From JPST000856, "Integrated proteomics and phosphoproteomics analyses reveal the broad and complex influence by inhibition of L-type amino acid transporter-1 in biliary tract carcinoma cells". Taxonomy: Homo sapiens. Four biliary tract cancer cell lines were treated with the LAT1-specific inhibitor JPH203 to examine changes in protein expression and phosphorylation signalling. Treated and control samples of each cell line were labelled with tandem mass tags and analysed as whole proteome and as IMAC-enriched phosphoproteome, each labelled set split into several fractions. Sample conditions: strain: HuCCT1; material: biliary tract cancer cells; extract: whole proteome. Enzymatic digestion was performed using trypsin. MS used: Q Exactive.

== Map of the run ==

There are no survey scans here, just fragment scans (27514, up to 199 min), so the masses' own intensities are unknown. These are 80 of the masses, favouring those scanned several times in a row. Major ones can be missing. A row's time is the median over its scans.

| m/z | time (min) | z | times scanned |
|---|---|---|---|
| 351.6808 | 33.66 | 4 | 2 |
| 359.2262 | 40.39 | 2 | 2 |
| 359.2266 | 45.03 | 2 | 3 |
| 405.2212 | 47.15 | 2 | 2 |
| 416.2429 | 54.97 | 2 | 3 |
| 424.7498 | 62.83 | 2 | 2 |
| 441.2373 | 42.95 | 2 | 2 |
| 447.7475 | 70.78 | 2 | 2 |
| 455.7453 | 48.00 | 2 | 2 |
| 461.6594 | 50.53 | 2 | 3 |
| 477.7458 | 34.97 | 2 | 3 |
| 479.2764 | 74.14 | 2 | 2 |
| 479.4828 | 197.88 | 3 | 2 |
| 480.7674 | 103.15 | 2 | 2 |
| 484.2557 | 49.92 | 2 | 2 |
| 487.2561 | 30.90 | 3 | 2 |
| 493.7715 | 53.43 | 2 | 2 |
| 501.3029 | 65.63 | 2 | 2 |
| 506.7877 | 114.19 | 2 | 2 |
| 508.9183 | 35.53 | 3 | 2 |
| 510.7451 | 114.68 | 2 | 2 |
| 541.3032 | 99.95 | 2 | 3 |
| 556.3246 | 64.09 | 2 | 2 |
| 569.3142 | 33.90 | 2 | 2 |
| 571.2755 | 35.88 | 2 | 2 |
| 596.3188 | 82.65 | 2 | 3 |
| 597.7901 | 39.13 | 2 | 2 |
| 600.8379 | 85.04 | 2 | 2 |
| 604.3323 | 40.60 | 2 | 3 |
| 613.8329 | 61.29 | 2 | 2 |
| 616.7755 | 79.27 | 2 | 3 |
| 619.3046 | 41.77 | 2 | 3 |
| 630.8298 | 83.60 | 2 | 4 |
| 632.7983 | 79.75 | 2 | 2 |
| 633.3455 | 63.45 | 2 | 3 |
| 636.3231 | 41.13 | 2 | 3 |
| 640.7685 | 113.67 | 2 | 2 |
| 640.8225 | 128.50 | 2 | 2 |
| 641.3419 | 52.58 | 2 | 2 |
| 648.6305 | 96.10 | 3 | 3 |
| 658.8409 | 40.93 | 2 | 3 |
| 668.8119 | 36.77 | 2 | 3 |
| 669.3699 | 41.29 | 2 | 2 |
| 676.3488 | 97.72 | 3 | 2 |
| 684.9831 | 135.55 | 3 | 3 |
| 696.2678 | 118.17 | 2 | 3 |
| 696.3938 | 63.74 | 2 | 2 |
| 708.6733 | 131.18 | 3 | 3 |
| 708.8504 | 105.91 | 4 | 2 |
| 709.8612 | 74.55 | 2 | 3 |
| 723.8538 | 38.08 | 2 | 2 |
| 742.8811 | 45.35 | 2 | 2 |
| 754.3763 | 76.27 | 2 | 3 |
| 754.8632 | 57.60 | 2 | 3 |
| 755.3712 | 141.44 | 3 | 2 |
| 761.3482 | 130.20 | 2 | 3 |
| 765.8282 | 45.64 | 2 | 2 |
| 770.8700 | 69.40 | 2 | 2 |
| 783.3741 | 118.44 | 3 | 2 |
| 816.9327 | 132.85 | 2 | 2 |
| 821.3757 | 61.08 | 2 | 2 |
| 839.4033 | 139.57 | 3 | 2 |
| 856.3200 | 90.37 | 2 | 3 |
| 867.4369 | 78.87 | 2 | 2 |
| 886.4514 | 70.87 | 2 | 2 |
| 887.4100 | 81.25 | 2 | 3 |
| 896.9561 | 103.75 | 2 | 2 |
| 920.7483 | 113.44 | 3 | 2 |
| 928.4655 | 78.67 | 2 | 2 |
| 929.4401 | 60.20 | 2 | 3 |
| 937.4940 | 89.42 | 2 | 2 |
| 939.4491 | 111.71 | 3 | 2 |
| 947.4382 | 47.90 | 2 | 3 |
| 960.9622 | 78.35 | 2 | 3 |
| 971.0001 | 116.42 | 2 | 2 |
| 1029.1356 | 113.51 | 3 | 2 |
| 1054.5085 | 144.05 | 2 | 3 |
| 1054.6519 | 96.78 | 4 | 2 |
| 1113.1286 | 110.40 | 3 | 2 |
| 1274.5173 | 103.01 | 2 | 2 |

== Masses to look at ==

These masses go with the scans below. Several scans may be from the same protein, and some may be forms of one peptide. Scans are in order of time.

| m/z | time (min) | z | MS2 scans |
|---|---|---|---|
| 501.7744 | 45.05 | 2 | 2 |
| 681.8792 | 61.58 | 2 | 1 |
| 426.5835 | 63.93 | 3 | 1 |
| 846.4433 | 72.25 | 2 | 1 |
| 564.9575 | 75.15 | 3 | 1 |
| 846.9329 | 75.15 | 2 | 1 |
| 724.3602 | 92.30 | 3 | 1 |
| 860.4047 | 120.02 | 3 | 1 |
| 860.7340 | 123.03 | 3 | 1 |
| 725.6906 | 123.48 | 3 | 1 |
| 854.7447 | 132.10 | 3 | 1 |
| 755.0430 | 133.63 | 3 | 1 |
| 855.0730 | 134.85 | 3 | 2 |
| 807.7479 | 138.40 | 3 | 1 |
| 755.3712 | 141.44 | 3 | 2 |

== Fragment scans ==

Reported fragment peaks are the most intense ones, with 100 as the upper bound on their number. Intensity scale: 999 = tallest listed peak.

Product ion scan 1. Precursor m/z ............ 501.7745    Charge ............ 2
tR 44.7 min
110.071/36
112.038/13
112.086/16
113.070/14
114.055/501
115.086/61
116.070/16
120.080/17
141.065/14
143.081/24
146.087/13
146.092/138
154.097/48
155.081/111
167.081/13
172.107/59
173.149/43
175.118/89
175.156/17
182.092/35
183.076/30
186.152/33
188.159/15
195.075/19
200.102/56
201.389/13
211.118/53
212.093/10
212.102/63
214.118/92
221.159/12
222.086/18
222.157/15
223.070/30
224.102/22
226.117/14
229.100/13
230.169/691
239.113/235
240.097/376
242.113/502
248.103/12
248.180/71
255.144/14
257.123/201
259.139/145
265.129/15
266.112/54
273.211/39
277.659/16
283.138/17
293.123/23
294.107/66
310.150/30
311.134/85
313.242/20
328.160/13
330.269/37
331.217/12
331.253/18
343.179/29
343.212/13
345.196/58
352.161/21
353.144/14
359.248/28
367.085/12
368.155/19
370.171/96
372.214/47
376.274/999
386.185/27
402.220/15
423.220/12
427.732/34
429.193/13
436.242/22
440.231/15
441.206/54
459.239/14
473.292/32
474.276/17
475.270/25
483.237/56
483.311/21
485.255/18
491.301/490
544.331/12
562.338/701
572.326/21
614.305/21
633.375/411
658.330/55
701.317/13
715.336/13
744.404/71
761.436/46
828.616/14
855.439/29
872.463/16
Proposed peptides: {"[+42.0106]-AQQAADK[+229.1629]": "very strong"}
From: Myosin-9 (MYH9, P35579)
Ions assigned: y1 (376.274), y3 (562.338), tag ion (230.169), b2 (242.113), b1 (114.055), y2 (491.301), y4 (633.375), QQ internal (257.123), b3 (370.171), a2 (214.118), y5-NH3 (744.404), AA-CO internal (115.086), QA-CO internal (172.107), QA internal (200.102), b4 (441.206), y5-H2O²⁺ (372.214), y5 (761.436), y2-H2O (473.292), y1-NH3 (359.248), AA internal (143.081), y6-H2O²⁺ (436.242), b2-H2O (224.102), b3-H2O (352.161), y2-NH3 (474.276), y6-NH3 (872.463), b3-NH3 (353.144), QQA internal (328.160), y3-H2O (544.331)

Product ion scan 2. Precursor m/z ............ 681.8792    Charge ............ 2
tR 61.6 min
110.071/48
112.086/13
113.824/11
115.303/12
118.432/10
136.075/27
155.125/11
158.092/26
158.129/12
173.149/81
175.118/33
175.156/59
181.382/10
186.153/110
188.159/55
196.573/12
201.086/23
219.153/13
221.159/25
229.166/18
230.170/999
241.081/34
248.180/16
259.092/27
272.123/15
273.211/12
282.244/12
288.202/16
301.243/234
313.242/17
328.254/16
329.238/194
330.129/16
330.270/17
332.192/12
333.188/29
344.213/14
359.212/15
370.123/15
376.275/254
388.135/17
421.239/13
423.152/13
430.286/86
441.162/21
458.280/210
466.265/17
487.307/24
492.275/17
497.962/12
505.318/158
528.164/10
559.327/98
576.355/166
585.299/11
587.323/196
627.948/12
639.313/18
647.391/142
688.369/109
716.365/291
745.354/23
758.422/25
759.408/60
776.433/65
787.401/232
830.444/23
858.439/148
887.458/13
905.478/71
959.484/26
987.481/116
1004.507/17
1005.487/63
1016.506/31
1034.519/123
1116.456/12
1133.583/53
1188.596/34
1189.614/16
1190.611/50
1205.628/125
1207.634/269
Proposed peptides: {"[+229.1629]-VEEEAAQ[+0.9840]K[+229.1629]": "very strong"}
From: Myosin-9 (MYH9, P35579)
Ions assigned: tag ion (230.170), b4 (716.365), y1 (376.275), a1 (301.243), b5 (787.401), b2 (458.280), b3 (587.323), b1 (329.238), y3 (576.355), y2 (505.318), b6 (858.439), y4 (647.391), y7 (1034.519), b7 (987.481), a4 (688.369), a3 (559.327), a2 (430.286), y6 (905.478), y5 (776.433), y5-NH3 (759.408), EE-H2O internal (241.081), y7-H2O (1016.506), EE internal (259.092), a7 (959.484), y5-H2O (758.422), y2-H2O (487.307), a6 (830.444), EA internal (201.086), EEE internal (388.135), EEA internal (330.129), EAA internal (272.123), EEE-H2O internal (370.123), y6-H2O (887.458)

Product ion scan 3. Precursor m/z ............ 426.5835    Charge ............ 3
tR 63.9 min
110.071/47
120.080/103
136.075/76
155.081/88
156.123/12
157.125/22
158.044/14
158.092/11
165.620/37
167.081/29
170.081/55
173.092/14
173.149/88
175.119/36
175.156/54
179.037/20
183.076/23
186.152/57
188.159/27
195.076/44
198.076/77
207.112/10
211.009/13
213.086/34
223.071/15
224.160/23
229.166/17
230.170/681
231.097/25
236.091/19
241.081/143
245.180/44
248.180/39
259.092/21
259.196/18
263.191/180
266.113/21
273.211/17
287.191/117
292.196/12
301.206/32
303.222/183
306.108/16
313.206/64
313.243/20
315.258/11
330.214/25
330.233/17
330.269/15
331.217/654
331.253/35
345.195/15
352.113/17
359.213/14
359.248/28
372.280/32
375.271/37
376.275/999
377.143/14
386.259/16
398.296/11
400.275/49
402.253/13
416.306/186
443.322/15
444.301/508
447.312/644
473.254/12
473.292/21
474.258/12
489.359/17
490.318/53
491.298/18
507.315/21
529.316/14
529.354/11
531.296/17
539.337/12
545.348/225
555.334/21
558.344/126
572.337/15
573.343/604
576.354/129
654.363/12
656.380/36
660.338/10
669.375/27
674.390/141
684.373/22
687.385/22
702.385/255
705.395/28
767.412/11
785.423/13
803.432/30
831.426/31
Proposed peptides: {"[+229.1629]-TLEEEAK[+229.1629]": "strong"}
From: Myosin-9 (MYH9, P35579)
Ions assigned: y1 (376.275), tag ion (230.170), b1 (331.217), y2 (447.312), b3 (573.343), b2 (444.301), b4 (702.385), a3 (545.348), a2 (416.306), a1 (303.222), EE-H2O internal (241.081), a4 (674.390), y3 (576.354), y3-H2O (558.344), b5 (831.426), a5 (803.432), y1-NH3 (359.248), y4 (705.395), EE-CO internal (231.097), y2²⁺ (224.160), b4-H2O (684.373), y4-H2O (687.385), EE internal (259.092), b3-H2O (555.334)

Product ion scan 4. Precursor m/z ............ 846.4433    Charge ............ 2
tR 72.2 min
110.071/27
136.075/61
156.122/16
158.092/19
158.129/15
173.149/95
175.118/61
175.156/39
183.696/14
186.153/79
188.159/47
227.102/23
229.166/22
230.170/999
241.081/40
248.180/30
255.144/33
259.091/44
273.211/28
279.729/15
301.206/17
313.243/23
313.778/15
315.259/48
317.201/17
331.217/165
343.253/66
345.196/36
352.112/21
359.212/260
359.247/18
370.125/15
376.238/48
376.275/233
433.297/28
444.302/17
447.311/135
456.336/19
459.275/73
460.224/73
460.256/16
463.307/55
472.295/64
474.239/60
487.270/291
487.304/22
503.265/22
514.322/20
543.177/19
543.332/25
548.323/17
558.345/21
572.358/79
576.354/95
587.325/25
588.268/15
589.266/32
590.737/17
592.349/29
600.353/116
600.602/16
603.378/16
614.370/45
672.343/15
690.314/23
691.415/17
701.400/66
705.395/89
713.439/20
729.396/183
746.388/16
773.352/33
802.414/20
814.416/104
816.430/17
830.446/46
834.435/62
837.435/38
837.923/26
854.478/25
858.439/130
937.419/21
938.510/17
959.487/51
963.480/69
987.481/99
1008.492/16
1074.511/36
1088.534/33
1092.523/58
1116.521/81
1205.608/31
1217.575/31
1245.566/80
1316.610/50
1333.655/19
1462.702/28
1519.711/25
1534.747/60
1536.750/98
Proposed peptides: {"[+229.1629]-EQLEEEEEAK[+229.1629]": "very strong"}
From: Myosin-9 (MYH9, P35579)
Ions assigned: tag ion (230.170), b2 (487.270), b1 (359.212), y1 (376.275), b4 (729.396), a1 (331.217), y2 (447.311), b5 (858.439), b3 (600.353), b6 (987.481), y3 (576.354), y4 (705.395), b7 (1116.521), b8 (1245.566), a3 (572.358), a2 (459.275), y6 (963.480), a4 (701.400), y5 (834.435), y7 (1092.523), a6 (959.487), b9 (1316.610), a5 (830.446), EE internal (259.091), EE-H2O internal (241.081), precursor-H2O²⁺ (837.435), y7-H2O (1074.511), a7 (1088.534), y8 (1205.608), a8 (1217.575), precursor-NH3²⁺ (837.923), y3-H2O (558.345), y9 (1333.655), y1-NH3 (359.247), y5-H2O (816.430)

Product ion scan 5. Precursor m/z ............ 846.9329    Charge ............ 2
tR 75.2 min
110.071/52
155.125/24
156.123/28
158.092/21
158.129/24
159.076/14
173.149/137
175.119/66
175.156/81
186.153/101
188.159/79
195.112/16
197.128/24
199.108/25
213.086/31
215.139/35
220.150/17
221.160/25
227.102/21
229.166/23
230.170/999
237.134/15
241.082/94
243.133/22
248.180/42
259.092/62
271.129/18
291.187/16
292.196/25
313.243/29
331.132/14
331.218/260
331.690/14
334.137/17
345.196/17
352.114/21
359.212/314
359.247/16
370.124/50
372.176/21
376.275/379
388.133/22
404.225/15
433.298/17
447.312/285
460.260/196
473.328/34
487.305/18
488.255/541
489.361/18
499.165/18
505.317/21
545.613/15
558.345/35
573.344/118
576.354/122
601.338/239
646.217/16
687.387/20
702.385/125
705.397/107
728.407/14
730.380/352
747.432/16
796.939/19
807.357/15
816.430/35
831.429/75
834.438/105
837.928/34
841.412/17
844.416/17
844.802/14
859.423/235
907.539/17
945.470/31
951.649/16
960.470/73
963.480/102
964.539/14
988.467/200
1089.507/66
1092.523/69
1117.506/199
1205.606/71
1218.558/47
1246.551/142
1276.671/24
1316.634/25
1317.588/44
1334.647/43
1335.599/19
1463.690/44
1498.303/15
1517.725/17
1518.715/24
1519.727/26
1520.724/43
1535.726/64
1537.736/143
Relative to scan 4, this peptide measures about 0.98 Da heavier. Recurring here: that scan's y1, y2, y3, y4, y5, y6, y7 and y8. Moved by the same mass: that scan's b2 to 488.255, b3 to 601.338, b4 to 730.380, b5 to 859.423, b6 to 988.467.
Proposed peptides: {"[+229.1629]-EQ[+0.9840]LEEEEEAK[+229.1629]": "very strong"}
From: Myosin-9 (MYH9, P35579)
Ions assigned: tag ion (230.170), b2 (488.255), y1 (376.275), b4 (730.380), b1 (359.212), y2 (447.312), a1 (331.218), b3 (601.338), b5 (859.423), b6 (988.467), b7 (1117.506), a2 (460.260), b8 (1246.551), a4 (702.385), y3 (576.354), a3 (573.344), y4 (705.397), y5 (834.438), y6 (963.480), EE-H2O internal (241.082), a5 (831.429), a6 (960.470), y8 (1205.606), y7 (1092.523), a7 (1089.507), EE internal (259.092), EEE-H2O internal (370.124), a8 (1218.558), b9 (1317.588), y9 (1334.647), y5-H2O (816.430), Q[+0.9840]L-CO internal (215.139), y3-H2O (558.345), precursor-H2O²⁺ (837.928), y6-H2O (945.470), y9-H2O (1316.634), Q[+0.9840]L internal (243.133), EEE internal (388.133), Q[+0.9840]LE internal (372.176), y4-H2O (687.387), b5-H2O (841.412), y1-NH3 (359.247)

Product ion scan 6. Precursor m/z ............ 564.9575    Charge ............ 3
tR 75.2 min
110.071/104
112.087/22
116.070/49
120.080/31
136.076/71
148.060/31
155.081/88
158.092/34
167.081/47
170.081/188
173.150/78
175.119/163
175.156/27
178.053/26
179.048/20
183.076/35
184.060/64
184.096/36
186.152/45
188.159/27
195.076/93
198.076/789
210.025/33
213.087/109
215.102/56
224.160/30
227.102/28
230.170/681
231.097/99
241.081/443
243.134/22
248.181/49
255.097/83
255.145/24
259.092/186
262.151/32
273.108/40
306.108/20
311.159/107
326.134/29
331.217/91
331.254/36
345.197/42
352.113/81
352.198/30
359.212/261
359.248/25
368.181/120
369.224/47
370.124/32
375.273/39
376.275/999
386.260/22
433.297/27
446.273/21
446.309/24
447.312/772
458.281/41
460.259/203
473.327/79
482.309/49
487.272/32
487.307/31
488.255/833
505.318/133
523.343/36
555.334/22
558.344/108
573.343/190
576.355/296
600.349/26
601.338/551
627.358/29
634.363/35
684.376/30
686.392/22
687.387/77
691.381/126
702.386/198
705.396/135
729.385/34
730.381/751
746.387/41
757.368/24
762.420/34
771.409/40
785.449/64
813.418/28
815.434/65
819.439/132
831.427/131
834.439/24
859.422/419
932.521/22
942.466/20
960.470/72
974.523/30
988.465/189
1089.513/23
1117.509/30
Same neutral mass as scan 5, at another charge and at about the same time. The peaks in common include that scan's b5, b6, b7, y1, y2, y3, y4 and y5.
Proposed peptides: {"[+229.1629]-EQ[+0.9840]LEEEEEAK[+229.1629]": "very strong"}
From: Myosin-9 (MYH9, P35579)
Ions assigned: y1 (376.275), b2 (488.255), y2 (447.312), b4 (730.381), tag ion (230.170), b3 (601.338), EE-H2O internal (241.081), b5 (859.422), y3 (576.355), b1 (359.212), a2 (460.259), a4 (702.386), a3 (573.343), b6 (988.465), EE internal (259.092), y4 (705.396), a5 (831.427), y3-H2O (558.344), EE-CO internal (231.097), a1 (331.217), y4-H2O (687.387), a6 (960.470), b7 (1117.509), y2²⁺ (224.160), y1-NH3 (359.248), y5 (834.439), a7 (1089.513), Q[+0.9840]L internal (243.134)

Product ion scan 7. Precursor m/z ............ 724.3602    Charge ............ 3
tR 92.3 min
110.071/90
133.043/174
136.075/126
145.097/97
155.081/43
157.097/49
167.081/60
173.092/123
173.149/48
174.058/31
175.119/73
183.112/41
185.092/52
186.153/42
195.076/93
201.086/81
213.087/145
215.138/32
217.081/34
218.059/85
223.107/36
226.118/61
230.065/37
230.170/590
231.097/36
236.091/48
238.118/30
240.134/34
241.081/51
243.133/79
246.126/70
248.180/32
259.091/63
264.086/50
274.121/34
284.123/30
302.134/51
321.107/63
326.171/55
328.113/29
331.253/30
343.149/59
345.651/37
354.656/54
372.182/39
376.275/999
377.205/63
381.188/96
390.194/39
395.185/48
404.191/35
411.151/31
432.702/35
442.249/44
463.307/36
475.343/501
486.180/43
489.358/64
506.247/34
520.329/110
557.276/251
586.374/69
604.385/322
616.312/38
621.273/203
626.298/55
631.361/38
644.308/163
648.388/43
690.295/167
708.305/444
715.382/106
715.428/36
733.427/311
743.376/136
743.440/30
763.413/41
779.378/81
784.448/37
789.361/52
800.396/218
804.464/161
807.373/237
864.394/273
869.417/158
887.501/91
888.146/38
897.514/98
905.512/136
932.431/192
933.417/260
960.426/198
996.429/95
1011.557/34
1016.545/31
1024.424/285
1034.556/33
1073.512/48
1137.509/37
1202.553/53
Proposed peptides: {"[+229.1629]-M[+15.9949]EDSVGC[+57.0215]LETAEEVK[+229.1629]": "very strong"}
From: Myosin-9 (MYH9, P35579)
Ions assigned: y1 (376.275), tag ion (230.170), y2 (475.343), b4 (708.305), y3 (604.385), y4 (733.427), b7 (1024.424), b6 (864.394), b3-CH4SO (557.276), b5 (807.373), b6-CH4SO (800.396), b3 (621.273), b7-CH4SO (960.426), C(cam) immonium (133.043), b4-H2O (690.295), b4-CH4SO (644.308), y5 (804.464), ET-H2O internal (213.087), b5-CH4SO (743.376), y6 (905.512), TA internal (173.092), TA-CO internal (145.097), a7 (996.429), y6-H2O (887.501), GC[+57.0215] internal (218.059), AE internal (201.086), a5 (779.378), LE internal (243.133), C[+57.0215]L-CO internal (246.126), y3-H2O (586.374), EE internal (259.091), b1 (377.205), b9-CH4SO (1202.553), b5-H2O (789.361), DSV internal (302.134), EE-H2O internal (241.081), VG internal (157.097), b8-CH4SO (1073.512), b2-CH4SO (442.249), TA-H2O internal (155.081), b8 (1137.509), ET internal (231.097), b2 (506.247), C[+57.0215]L internal (274.121), y7 (1034.556), LE-CO internal (215.138), y7-H2O (1016.545), DSV-H2O internal (284.123)

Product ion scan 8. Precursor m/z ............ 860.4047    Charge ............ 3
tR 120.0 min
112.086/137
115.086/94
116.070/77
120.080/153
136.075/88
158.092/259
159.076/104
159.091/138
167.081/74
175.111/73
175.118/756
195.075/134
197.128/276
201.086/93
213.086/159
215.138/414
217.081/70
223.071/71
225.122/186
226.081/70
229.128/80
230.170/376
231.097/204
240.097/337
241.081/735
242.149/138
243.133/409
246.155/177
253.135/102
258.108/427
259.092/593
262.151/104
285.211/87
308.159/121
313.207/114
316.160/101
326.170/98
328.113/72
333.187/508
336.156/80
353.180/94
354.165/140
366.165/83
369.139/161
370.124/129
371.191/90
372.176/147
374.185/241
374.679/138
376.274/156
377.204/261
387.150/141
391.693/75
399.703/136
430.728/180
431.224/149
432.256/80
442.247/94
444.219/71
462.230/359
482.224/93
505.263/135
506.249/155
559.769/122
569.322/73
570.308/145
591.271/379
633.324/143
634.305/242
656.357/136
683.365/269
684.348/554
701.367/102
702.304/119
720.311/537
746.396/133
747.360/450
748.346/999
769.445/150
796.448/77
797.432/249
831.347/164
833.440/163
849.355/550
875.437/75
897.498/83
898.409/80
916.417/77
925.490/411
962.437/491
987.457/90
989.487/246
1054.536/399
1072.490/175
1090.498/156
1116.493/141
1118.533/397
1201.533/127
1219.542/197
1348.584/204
Proposed peptides: {"[+229.1629]-M[+15.9949]QQNIQ[+0.9840]ELEEQLEEEESAR": "weak", "[+229.1629]-M[+15.9949]QQN[+0.9840]IQELEEQLEEEESAR": "very weak", "[+229.1629]-M[+15.9949]QQ[+0.9840]NIQELEEQLEEEESAR": "very weak", "[+229.1629]-M[+15.9949]Q[+0.9840]QNIQELEEQLEEEESAR": "very weak"}
From: Myosin-9 (MYH9, P35579)
Ions assigned (top candidate): y1 (175.118), y7 (849.355), y6 (720.311), y3 (333.187), y8 (962.437), b4 (747.360), b6-CH4SO (925.490), b7-CH4SO (1054.536), b7 (1118.533), y5 (591.271), tag ion (230.170), y4 (462.230), b4-CH4SO (683.365), b1 (377.204), y1-NH3 (158.092), b6 (989.487), y11 (1348.584), y10 (1219.542), y2 (246.155), y9-H2O (1072.490), y7-H2O (831.347), EEQ-H2O internal (369.139), y9 (1090.498), IQ[+0.9840]E internal (372.176), b3 (633.324), EEQ internal (387.150), IQ[+0.9840]E-H2O internal (354.165), R-NH3 immonium (112.086), b2 (505.263), y10-H2O (1201.533), y6-H2O (702.304), y3-NH3 (316.160), EQL-H2O internal (353.180), EQL internal (371.191), y2-NH3 (229.128), b5-CH4SO (796.448), b3-CH4SO (569.322), y4-H2O (444.219)

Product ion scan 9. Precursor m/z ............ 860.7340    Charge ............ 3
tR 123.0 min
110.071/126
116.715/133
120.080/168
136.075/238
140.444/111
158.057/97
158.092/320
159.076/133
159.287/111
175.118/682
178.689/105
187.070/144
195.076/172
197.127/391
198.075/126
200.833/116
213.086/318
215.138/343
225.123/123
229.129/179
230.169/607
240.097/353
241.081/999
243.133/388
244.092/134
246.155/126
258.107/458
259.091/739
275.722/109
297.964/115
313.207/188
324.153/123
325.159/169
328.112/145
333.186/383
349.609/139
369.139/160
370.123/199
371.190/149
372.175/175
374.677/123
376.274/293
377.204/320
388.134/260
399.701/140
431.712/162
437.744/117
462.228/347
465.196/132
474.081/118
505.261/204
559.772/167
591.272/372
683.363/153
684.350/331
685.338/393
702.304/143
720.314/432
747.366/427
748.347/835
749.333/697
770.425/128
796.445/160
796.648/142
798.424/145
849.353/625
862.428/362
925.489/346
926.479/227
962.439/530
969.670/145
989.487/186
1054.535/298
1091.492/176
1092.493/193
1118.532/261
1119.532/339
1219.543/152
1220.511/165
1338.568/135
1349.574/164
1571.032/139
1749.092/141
Proposed peptides: {"[+229.1629]-M[+15.9949]QQN[+0.9840]IQELEEQ[+0.9840]LEEEESAR": "moderate", "[+229.1629]-M[+15.9949]QQ[+0.9840]NIQELEEQ[+0.9840]LEEEESAR": "very weak"}
From: Myosin-9 (MYH9, P35579)
Ions assigned (top candidate): b4 (748.347), y1 (175.118), y7 (849.353), tag ion (230.169), y8 (962.439), y6 (720.314), y3 (333.186), y5 (591.272), y4 (462.228), b6-CH4SO (925.489), b7 iso1 (1119.532), b4-CH4SO (684.350), y1-NH3 (158.092), b1 (377.204), b7-CH4SO (1054.535), b7 (1118.532), EEQ[+0.9840] internal (388.134), b2 (505.261), EEQ[+0.9840]-H2O internal (370.123), b6 (989.487), y2-NH3 (229.129), ELE internal (372.175), y11 (1349.574), IQE internal (371.190), y6-H2O (702.304), y2 (246.155)

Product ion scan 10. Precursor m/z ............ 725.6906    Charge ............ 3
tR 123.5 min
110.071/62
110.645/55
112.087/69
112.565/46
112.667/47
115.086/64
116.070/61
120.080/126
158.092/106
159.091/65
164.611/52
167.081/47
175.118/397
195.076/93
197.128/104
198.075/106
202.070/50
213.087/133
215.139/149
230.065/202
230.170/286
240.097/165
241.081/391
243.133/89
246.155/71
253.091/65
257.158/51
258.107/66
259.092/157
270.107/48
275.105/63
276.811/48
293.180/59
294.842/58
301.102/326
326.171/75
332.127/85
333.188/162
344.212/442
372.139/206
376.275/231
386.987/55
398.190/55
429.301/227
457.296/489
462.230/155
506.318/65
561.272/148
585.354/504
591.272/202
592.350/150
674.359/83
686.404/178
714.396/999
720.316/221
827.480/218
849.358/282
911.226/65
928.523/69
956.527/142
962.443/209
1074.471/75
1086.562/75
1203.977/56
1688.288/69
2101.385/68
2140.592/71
Proposed peptides: {"[+229.1629]-NIQELEEQLEEEESAR": "very strong"}
From: Myosin-9 (MYH9, P35579)
Ions assigned: b4 (714.396), b3 (585.354), b2 (457.296), b1 (344.212), y1 (175.118), EE-H2O internal (241.081), tag ion (230.170), y7 (849.358), a2 (429.301), y6 (720.316), b5 (827.480), y8 (962.443), y5 (591.272), a4 (686.404), QE-H2O internal (240.097), y3 (333.188), EE internal (259.092), y4 (462.230), EL-CO internal (215.139), b6 (956.527), y1-NH3 (158.092), EL internal (243.133), y2 (246.155), R-NH3 immonium (112.087), a6 (928.523), QE internal (258.107)

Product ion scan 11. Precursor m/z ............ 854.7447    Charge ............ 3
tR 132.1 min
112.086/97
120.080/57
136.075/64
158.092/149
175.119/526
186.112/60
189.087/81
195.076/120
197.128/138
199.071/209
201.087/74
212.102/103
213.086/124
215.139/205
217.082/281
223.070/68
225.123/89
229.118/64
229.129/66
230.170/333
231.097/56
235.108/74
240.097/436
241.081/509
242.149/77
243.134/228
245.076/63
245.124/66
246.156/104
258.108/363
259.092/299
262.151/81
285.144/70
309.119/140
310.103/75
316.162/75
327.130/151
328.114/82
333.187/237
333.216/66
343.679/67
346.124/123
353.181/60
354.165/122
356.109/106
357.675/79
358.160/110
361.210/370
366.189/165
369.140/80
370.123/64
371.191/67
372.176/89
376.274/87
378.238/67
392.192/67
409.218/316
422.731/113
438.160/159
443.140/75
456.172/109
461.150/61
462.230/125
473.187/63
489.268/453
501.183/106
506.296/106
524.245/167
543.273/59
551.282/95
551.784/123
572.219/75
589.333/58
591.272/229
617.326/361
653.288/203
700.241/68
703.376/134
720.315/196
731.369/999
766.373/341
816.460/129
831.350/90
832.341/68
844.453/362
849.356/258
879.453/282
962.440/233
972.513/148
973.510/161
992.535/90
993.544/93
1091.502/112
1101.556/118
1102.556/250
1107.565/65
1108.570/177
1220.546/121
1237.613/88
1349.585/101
Relative to scan 10, this peptide measures about 387.16 Da heavier. Shared peaks include scan 10's y1, y2, y3, y4, y5, y6, y7 and y8. Moved by the same mass: that scan's b1 to 731.369 (b4 here), b2 to 844.453 (b5 here), b3 to 972.513 (b6 here), b4 to 1101.556 (b7 here).
Proposed peptides: {"[+229.1629]-MQQNIQELEEQLEEEESAR": "very strong"}
From: Myosin-9 (MYH9, P35579)
Ions assigned: b4 (731.369), y1 (175.119), b2 (489.268), b1 (361.210), b5 (844.453), b3 (617.326), tag ion (230.170), y7 (849.356), y3 (333.187), y8 (962.440), y5 (591.272), y6 (720.315), b6 iso1 (973.510), y1-NH3 (158.092), b6 (972.513), a4 (703.376), a5 (816.460), y4 (462.230), EES internal (346.124), ELE-H2O internal (354.165), b7 (1101.556), y2 (246.156), R-NH3 immonium (112.086), y7-H2O (831.350), ELE internal (372.176), EES-H2O internal (328.114), y3-NH3 (316.162), IQE internal (371.191), y2-NH3 (229.129), a1 (333.216), IQE-H2O internal (353.181), a3 (589.333)

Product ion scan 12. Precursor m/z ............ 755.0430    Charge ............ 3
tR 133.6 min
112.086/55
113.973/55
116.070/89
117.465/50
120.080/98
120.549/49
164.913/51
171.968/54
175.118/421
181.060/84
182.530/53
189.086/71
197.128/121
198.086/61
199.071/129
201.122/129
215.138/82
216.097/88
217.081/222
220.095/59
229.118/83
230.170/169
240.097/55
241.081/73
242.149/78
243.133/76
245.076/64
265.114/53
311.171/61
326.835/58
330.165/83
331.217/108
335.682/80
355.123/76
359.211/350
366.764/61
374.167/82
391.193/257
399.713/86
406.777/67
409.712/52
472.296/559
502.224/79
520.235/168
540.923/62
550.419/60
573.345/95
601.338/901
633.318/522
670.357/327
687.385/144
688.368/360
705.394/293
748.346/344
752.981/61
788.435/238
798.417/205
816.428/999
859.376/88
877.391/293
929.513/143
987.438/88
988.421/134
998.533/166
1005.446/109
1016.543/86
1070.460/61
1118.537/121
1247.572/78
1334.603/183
Proposed peptides: {"[+229.1629]-ELESQISELQEDLESER": "very strong"}
From: Myosin-9 (MYH9, P35579)
Ions assigned: b5 (816.428), b3 (601.338), b2 (472.296), y5 (633.318), y1 (175.118), b4 (688.368), b1 (359.211), y6 (748.346), b4-H2O (670.357), y7 (877.391), y3 (391.193), a5 (788.435), ES internal (217.081), b5-H2O (798.417), y11 (1334.603), tag ion (230.170), y4 (520.235), b7-H2O (998.533), b6 (929.513), y8-NH3 (988.421), IS internal (201.122), ES-H2O internal (199.071), y9 (1118.537), y8 (1005.446), a1 (331.217), a3 (573.345), SQ internal (216.097), y8-H2O (987.438), y7-H2O (859.376), b7 (1016.543), LES internal (330.165), DL internal (229.118), LE-CO internal (215.138), y3-NH3 (374.167), y4-H2O (502.224), QI internal (242.149), y10 (1247.572), LE internal (243.133), ES-CO internal (189.086), ED internal (245.076), SQ-H2O internal (198.086), R-NH3 immonium (112.086)

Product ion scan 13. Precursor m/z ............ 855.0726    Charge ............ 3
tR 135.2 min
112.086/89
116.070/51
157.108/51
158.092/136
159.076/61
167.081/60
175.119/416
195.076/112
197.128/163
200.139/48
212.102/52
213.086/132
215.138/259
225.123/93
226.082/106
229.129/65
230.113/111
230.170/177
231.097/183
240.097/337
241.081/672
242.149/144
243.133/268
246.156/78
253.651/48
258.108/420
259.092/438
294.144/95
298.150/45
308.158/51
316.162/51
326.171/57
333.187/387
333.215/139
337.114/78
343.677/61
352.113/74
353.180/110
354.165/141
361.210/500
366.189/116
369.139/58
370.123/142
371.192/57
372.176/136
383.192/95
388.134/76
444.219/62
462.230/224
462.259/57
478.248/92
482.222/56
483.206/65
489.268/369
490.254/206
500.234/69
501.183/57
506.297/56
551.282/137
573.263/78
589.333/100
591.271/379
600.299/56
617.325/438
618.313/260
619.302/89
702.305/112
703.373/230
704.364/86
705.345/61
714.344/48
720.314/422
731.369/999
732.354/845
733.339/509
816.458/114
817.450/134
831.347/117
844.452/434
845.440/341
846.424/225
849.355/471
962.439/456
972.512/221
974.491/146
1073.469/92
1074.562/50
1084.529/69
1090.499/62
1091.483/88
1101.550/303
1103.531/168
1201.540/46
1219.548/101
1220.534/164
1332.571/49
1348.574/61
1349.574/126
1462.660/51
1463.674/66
Against scan 11, the neutral mass is about 0.98 Da heavier. Shared peaks include that scan's y1, y2, y3, y4, y5, y6, y7 and y8.
Proposed peptides: {"[+229.1629]-MQQNIQELEEQ[+0.9840]LEEEESAR": "strong"}
From: Myosin-9 (MYH9, P35579)
Ions assigned: b4 (731.369), EE-H2O internal (241.081), b1 (361.210), y7 (849.355), y8 (962.439), b3 (617.325), EE internal (259.092), b5 (844.452), y6 (720.314), QE internal (258.108), y1 (175.119), y3 (333.187), y5 (591.271), b2 (489.268), QE-H2O internal (240.097), b7 (1101.550), EL internal (243.133), EL-CO internal (215.138), a4 (703.373), y4 (462.230), b6 (972.512), EE-CO internal (231.097), tag ion (230.170), y10 (1220.534), IQ internal (242.149), EEQ[+0.9840]-H2O internal (370.123), ELE-H2O internal (354.165), a1 (333.215), y1-NH3 (158.092), ELE internal (372.176), y11 (1349.574), y7-H2O (831.347), a5 (816.458), y6-H2O (702.305), QE-CO internal (230.113), IQE-H2O internal (353.180), a3 (589.333), EL-H2O internal (225.123), y9-H2O (1073.469), R-NH3 immonium (112.086), y9 (1091.483), y2 (246.156), y5-H2O (573.263), EEQ[+0.9840] internal (388.134), QELE internal (500.234), b7-NH3 (1084.529), y12 iso1 (1463.674), y2-NH3 (229.129), y4-H2O (444.219), SA internal (159.076), IQE internal (371.192), b3-NH3 (600.299), y1-H2O (157.108), y12 (1462.660), y3-NH3 (316.162), b4-NH3 (714.344)

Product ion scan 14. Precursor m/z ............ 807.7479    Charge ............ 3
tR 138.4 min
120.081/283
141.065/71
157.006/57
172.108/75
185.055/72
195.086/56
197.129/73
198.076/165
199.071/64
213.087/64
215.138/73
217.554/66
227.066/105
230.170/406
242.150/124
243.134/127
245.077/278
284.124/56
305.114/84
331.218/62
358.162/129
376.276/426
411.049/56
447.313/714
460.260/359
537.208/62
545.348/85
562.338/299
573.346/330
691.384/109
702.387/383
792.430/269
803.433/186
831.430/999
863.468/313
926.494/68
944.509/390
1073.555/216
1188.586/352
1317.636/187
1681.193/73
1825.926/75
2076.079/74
Proposed peptides: {"[+229.1629]-TQ[+0.9840]LEELEDELQATEDAK[+229.1629]": "very strong"}
From: Myosin-9 (MYH9, P35579) (or a close relative)
Ions assigned: b5 (831.430), y2 (447.313), y1 (376.276), tag ion (230.170), b6 (944.509), b4 (702.387), b2 (460.260), b8 (1188.586), b3 (573.346), y6 (863.468), y3 (562.338), ED internal (245.077), y5 (792.430), b7 (1073.555), b9 (1317.636), a5 (803.433), LED internal (358.162), Q[+0.9840]L internal (243.134), LQ internal (242.150), y4 (691.384), ED-H2O internal (227.066), a3 (545.348), Q[+0.9840]L-CO internal (215.138), b1 (331.218)

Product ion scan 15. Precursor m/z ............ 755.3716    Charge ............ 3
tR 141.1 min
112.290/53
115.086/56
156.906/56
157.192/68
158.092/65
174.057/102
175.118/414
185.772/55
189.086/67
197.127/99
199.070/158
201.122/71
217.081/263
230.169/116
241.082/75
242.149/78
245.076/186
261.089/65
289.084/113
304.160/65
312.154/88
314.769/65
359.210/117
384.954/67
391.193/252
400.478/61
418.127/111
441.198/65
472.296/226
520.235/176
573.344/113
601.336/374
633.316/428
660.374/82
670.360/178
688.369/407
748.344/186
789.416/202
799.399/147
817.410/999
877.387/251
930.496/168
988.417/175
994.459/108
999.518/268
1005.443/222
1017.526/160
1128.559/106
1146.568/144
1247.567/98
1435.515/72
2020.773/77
Relative to scan 12, this peptide measures about 0.99 Da heavier. The peaks in common include that scan's y1, y3, y4, y5, y6, y7, y8 and y10. Shifted by that mass: scan 12's b5 to 817.410, b6 to 930.496, b7 to 1017.526.
Proposed peptides: {"[+229.1629]-ELESQ[+0.9840]ISELQEDLESER": "very strong"}
From: Myosin-9 (MYH9, P35579)
Ions assigned: b5 (817.410), y5 (633.316), y1 (175.118), b4 (688.369), b3 (601.336), b7-H2O (999.518), ES internal (217.081), y3 (391.193), y7 (877.387), b2 (472.296), y8 (1005.443), a5 (789.416), ED internal (245.076), y6 (748.344), b4-H2O (670.360), y4 (520.235), y8-NH3 (988.417), b6 (930.496), b7 (1017.526), ES-H2O internal (199.070), b5-H2O (799.399), b8 (1146.568), b1 (359.210), tag ion (230.169), a3 (573.344), b8-H2O (1128.559), y10 (1247.567), a4 (660.374), LQ internal (242.149), IS internal (201.122), ES-CO internal (189.086), y1-NH3 (158.092), y2 (304.160)

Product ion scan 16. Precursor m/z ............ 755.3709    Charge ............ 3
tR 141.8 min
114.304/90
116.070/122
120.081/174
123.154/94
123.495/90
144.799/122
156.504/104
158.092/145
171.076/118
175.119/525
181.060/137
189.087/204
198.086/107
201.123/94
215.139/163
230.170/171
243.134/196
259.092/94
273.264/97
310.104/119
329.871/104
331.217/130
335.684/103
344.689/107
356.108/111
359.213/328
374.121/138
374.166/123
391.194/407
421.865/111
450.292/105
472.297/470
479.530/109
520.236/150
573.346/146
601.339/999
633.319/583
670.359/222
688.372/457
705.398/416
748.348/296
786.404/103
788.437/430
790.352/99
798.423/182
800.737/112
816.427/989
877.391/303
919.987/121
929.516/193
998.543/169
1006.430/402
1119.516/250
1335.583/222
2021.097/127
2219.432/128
Same precursor as scan 15. A modification may sit on another residue here, which would move the fragments between the two sites. Shared peaks include scan 15's b3, b4, y1, y3, y4, y5, y6 and y7.
Proposed peptides: {"[+229.1629]-ELESQISELQ[+0.9840]EDLESER": "very strong"}
From: Myosin-9 (MYH9, P35579)
Ions assigned: b3 (601.339), b5 (816.427), y5 (633.319), y1 (175.119), b2 (472.297), b4 (688.372), a5 (788.437), y3 (391.194), y8 (1006.430), b1 (359.213), y7 (877.391), y6 (748.348), y9 (1119.516), y11 (1335.583), b4-H2O (670.359), LE internal (243.134), b6 (929.516), b5-H2O (798.423), tag ion (230.170), b7-H2O (998.543), LE-CO internal (215.139), y4 (520.236), a3 (573.346), y1-NH3 (158.092), Q[+0.9840]ED internal (374.121), a1 (331.217), y3-NH3 (374.166), Q[+0.9840]ED-H2O internal (356.108), IS internal (201.123), Q[+0.9840]E internal (259.092)

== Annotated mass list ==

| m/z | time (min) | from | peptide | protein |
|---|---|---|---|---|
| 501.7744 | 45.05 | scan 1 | [+42.0106]-AQQAADK[+229.1629] | MYH9 |
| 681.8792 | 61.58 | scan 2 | [+229.1629]-VEEEAAQ[+0.9840]K[+229.1629] | MYH9 |
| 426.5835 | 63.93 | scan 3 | [+229.1629]-TLEEEAK[+229.1629] | MYH9 |
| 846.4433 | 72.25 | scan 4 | [+229.1629]-EQLEEEEEAK[+229.1629] | MYH9 |
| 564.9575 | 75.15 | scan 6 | [+229.1629]-EQ[+0.9840]LEEEEEAK[+229.1629] | MYH9 |
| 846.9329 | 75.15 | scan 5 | [+229.1629]-EQ[+0.9840]LEEEEEAK[+229.1629] | MYH9 |
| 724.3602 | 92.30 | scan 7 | [+229.1629]-M[+15.9949]EDSVGC[+57.0215]LETAEEVK[+229.1629] | MYH9 |
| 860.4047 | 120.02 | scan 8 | [+229.1629]-M[+15.9949]QQNIQ[+0.9840]ELEEQLEEEESAR (site uncertain) | MYH9 |
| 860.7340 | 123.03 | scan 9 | [+229.1629]-M[+15.9949]QQN[+0.9840]IQELEEQ[+0.9840]LEEEESAR (site uncertain) | MYH9 |
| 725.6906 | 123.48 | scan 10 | [+229.1629]-NIQELEEQLEEEESAR | MYH9 |
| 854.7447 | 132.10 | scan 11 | [+229.1629]-MQQNIQELEEQLEEEESAR | MYH9 |
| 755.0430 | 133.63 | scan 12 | [+229.1629]-ELESQISELQEDLESER | MYH9 |
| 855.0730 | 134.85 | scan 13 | [+229.1629]-MQQNIQELEEQ[+0.9840]LEEEESAR | MYH9 |
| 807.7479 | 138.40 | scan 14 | [+229.1629]-TQ[+0.9840]LEELEDELQATEDAK[+229.1629] | MYH9 (or a close relative) |
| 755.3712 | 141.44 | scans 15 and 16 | [+229.1629]-ELESQ[+0.9840]ISELQEDLESER | MYH9 |

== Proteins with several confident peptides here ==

- Scans 1, 2, 3, 4, 5, 6, 7, 8, 9, 10, 11, 12, 13, 14, 15 and 16: 9 peptides of Myosin-9 (MYH9, P35579). These scans cover residues 2-8, 941-959, 1092-1099, 1108-1124, 1175-1181, 1343-1352, 1373-1387 and 1539-1555 of its 1960 residues. 1 of the peptides could also come from a close relative.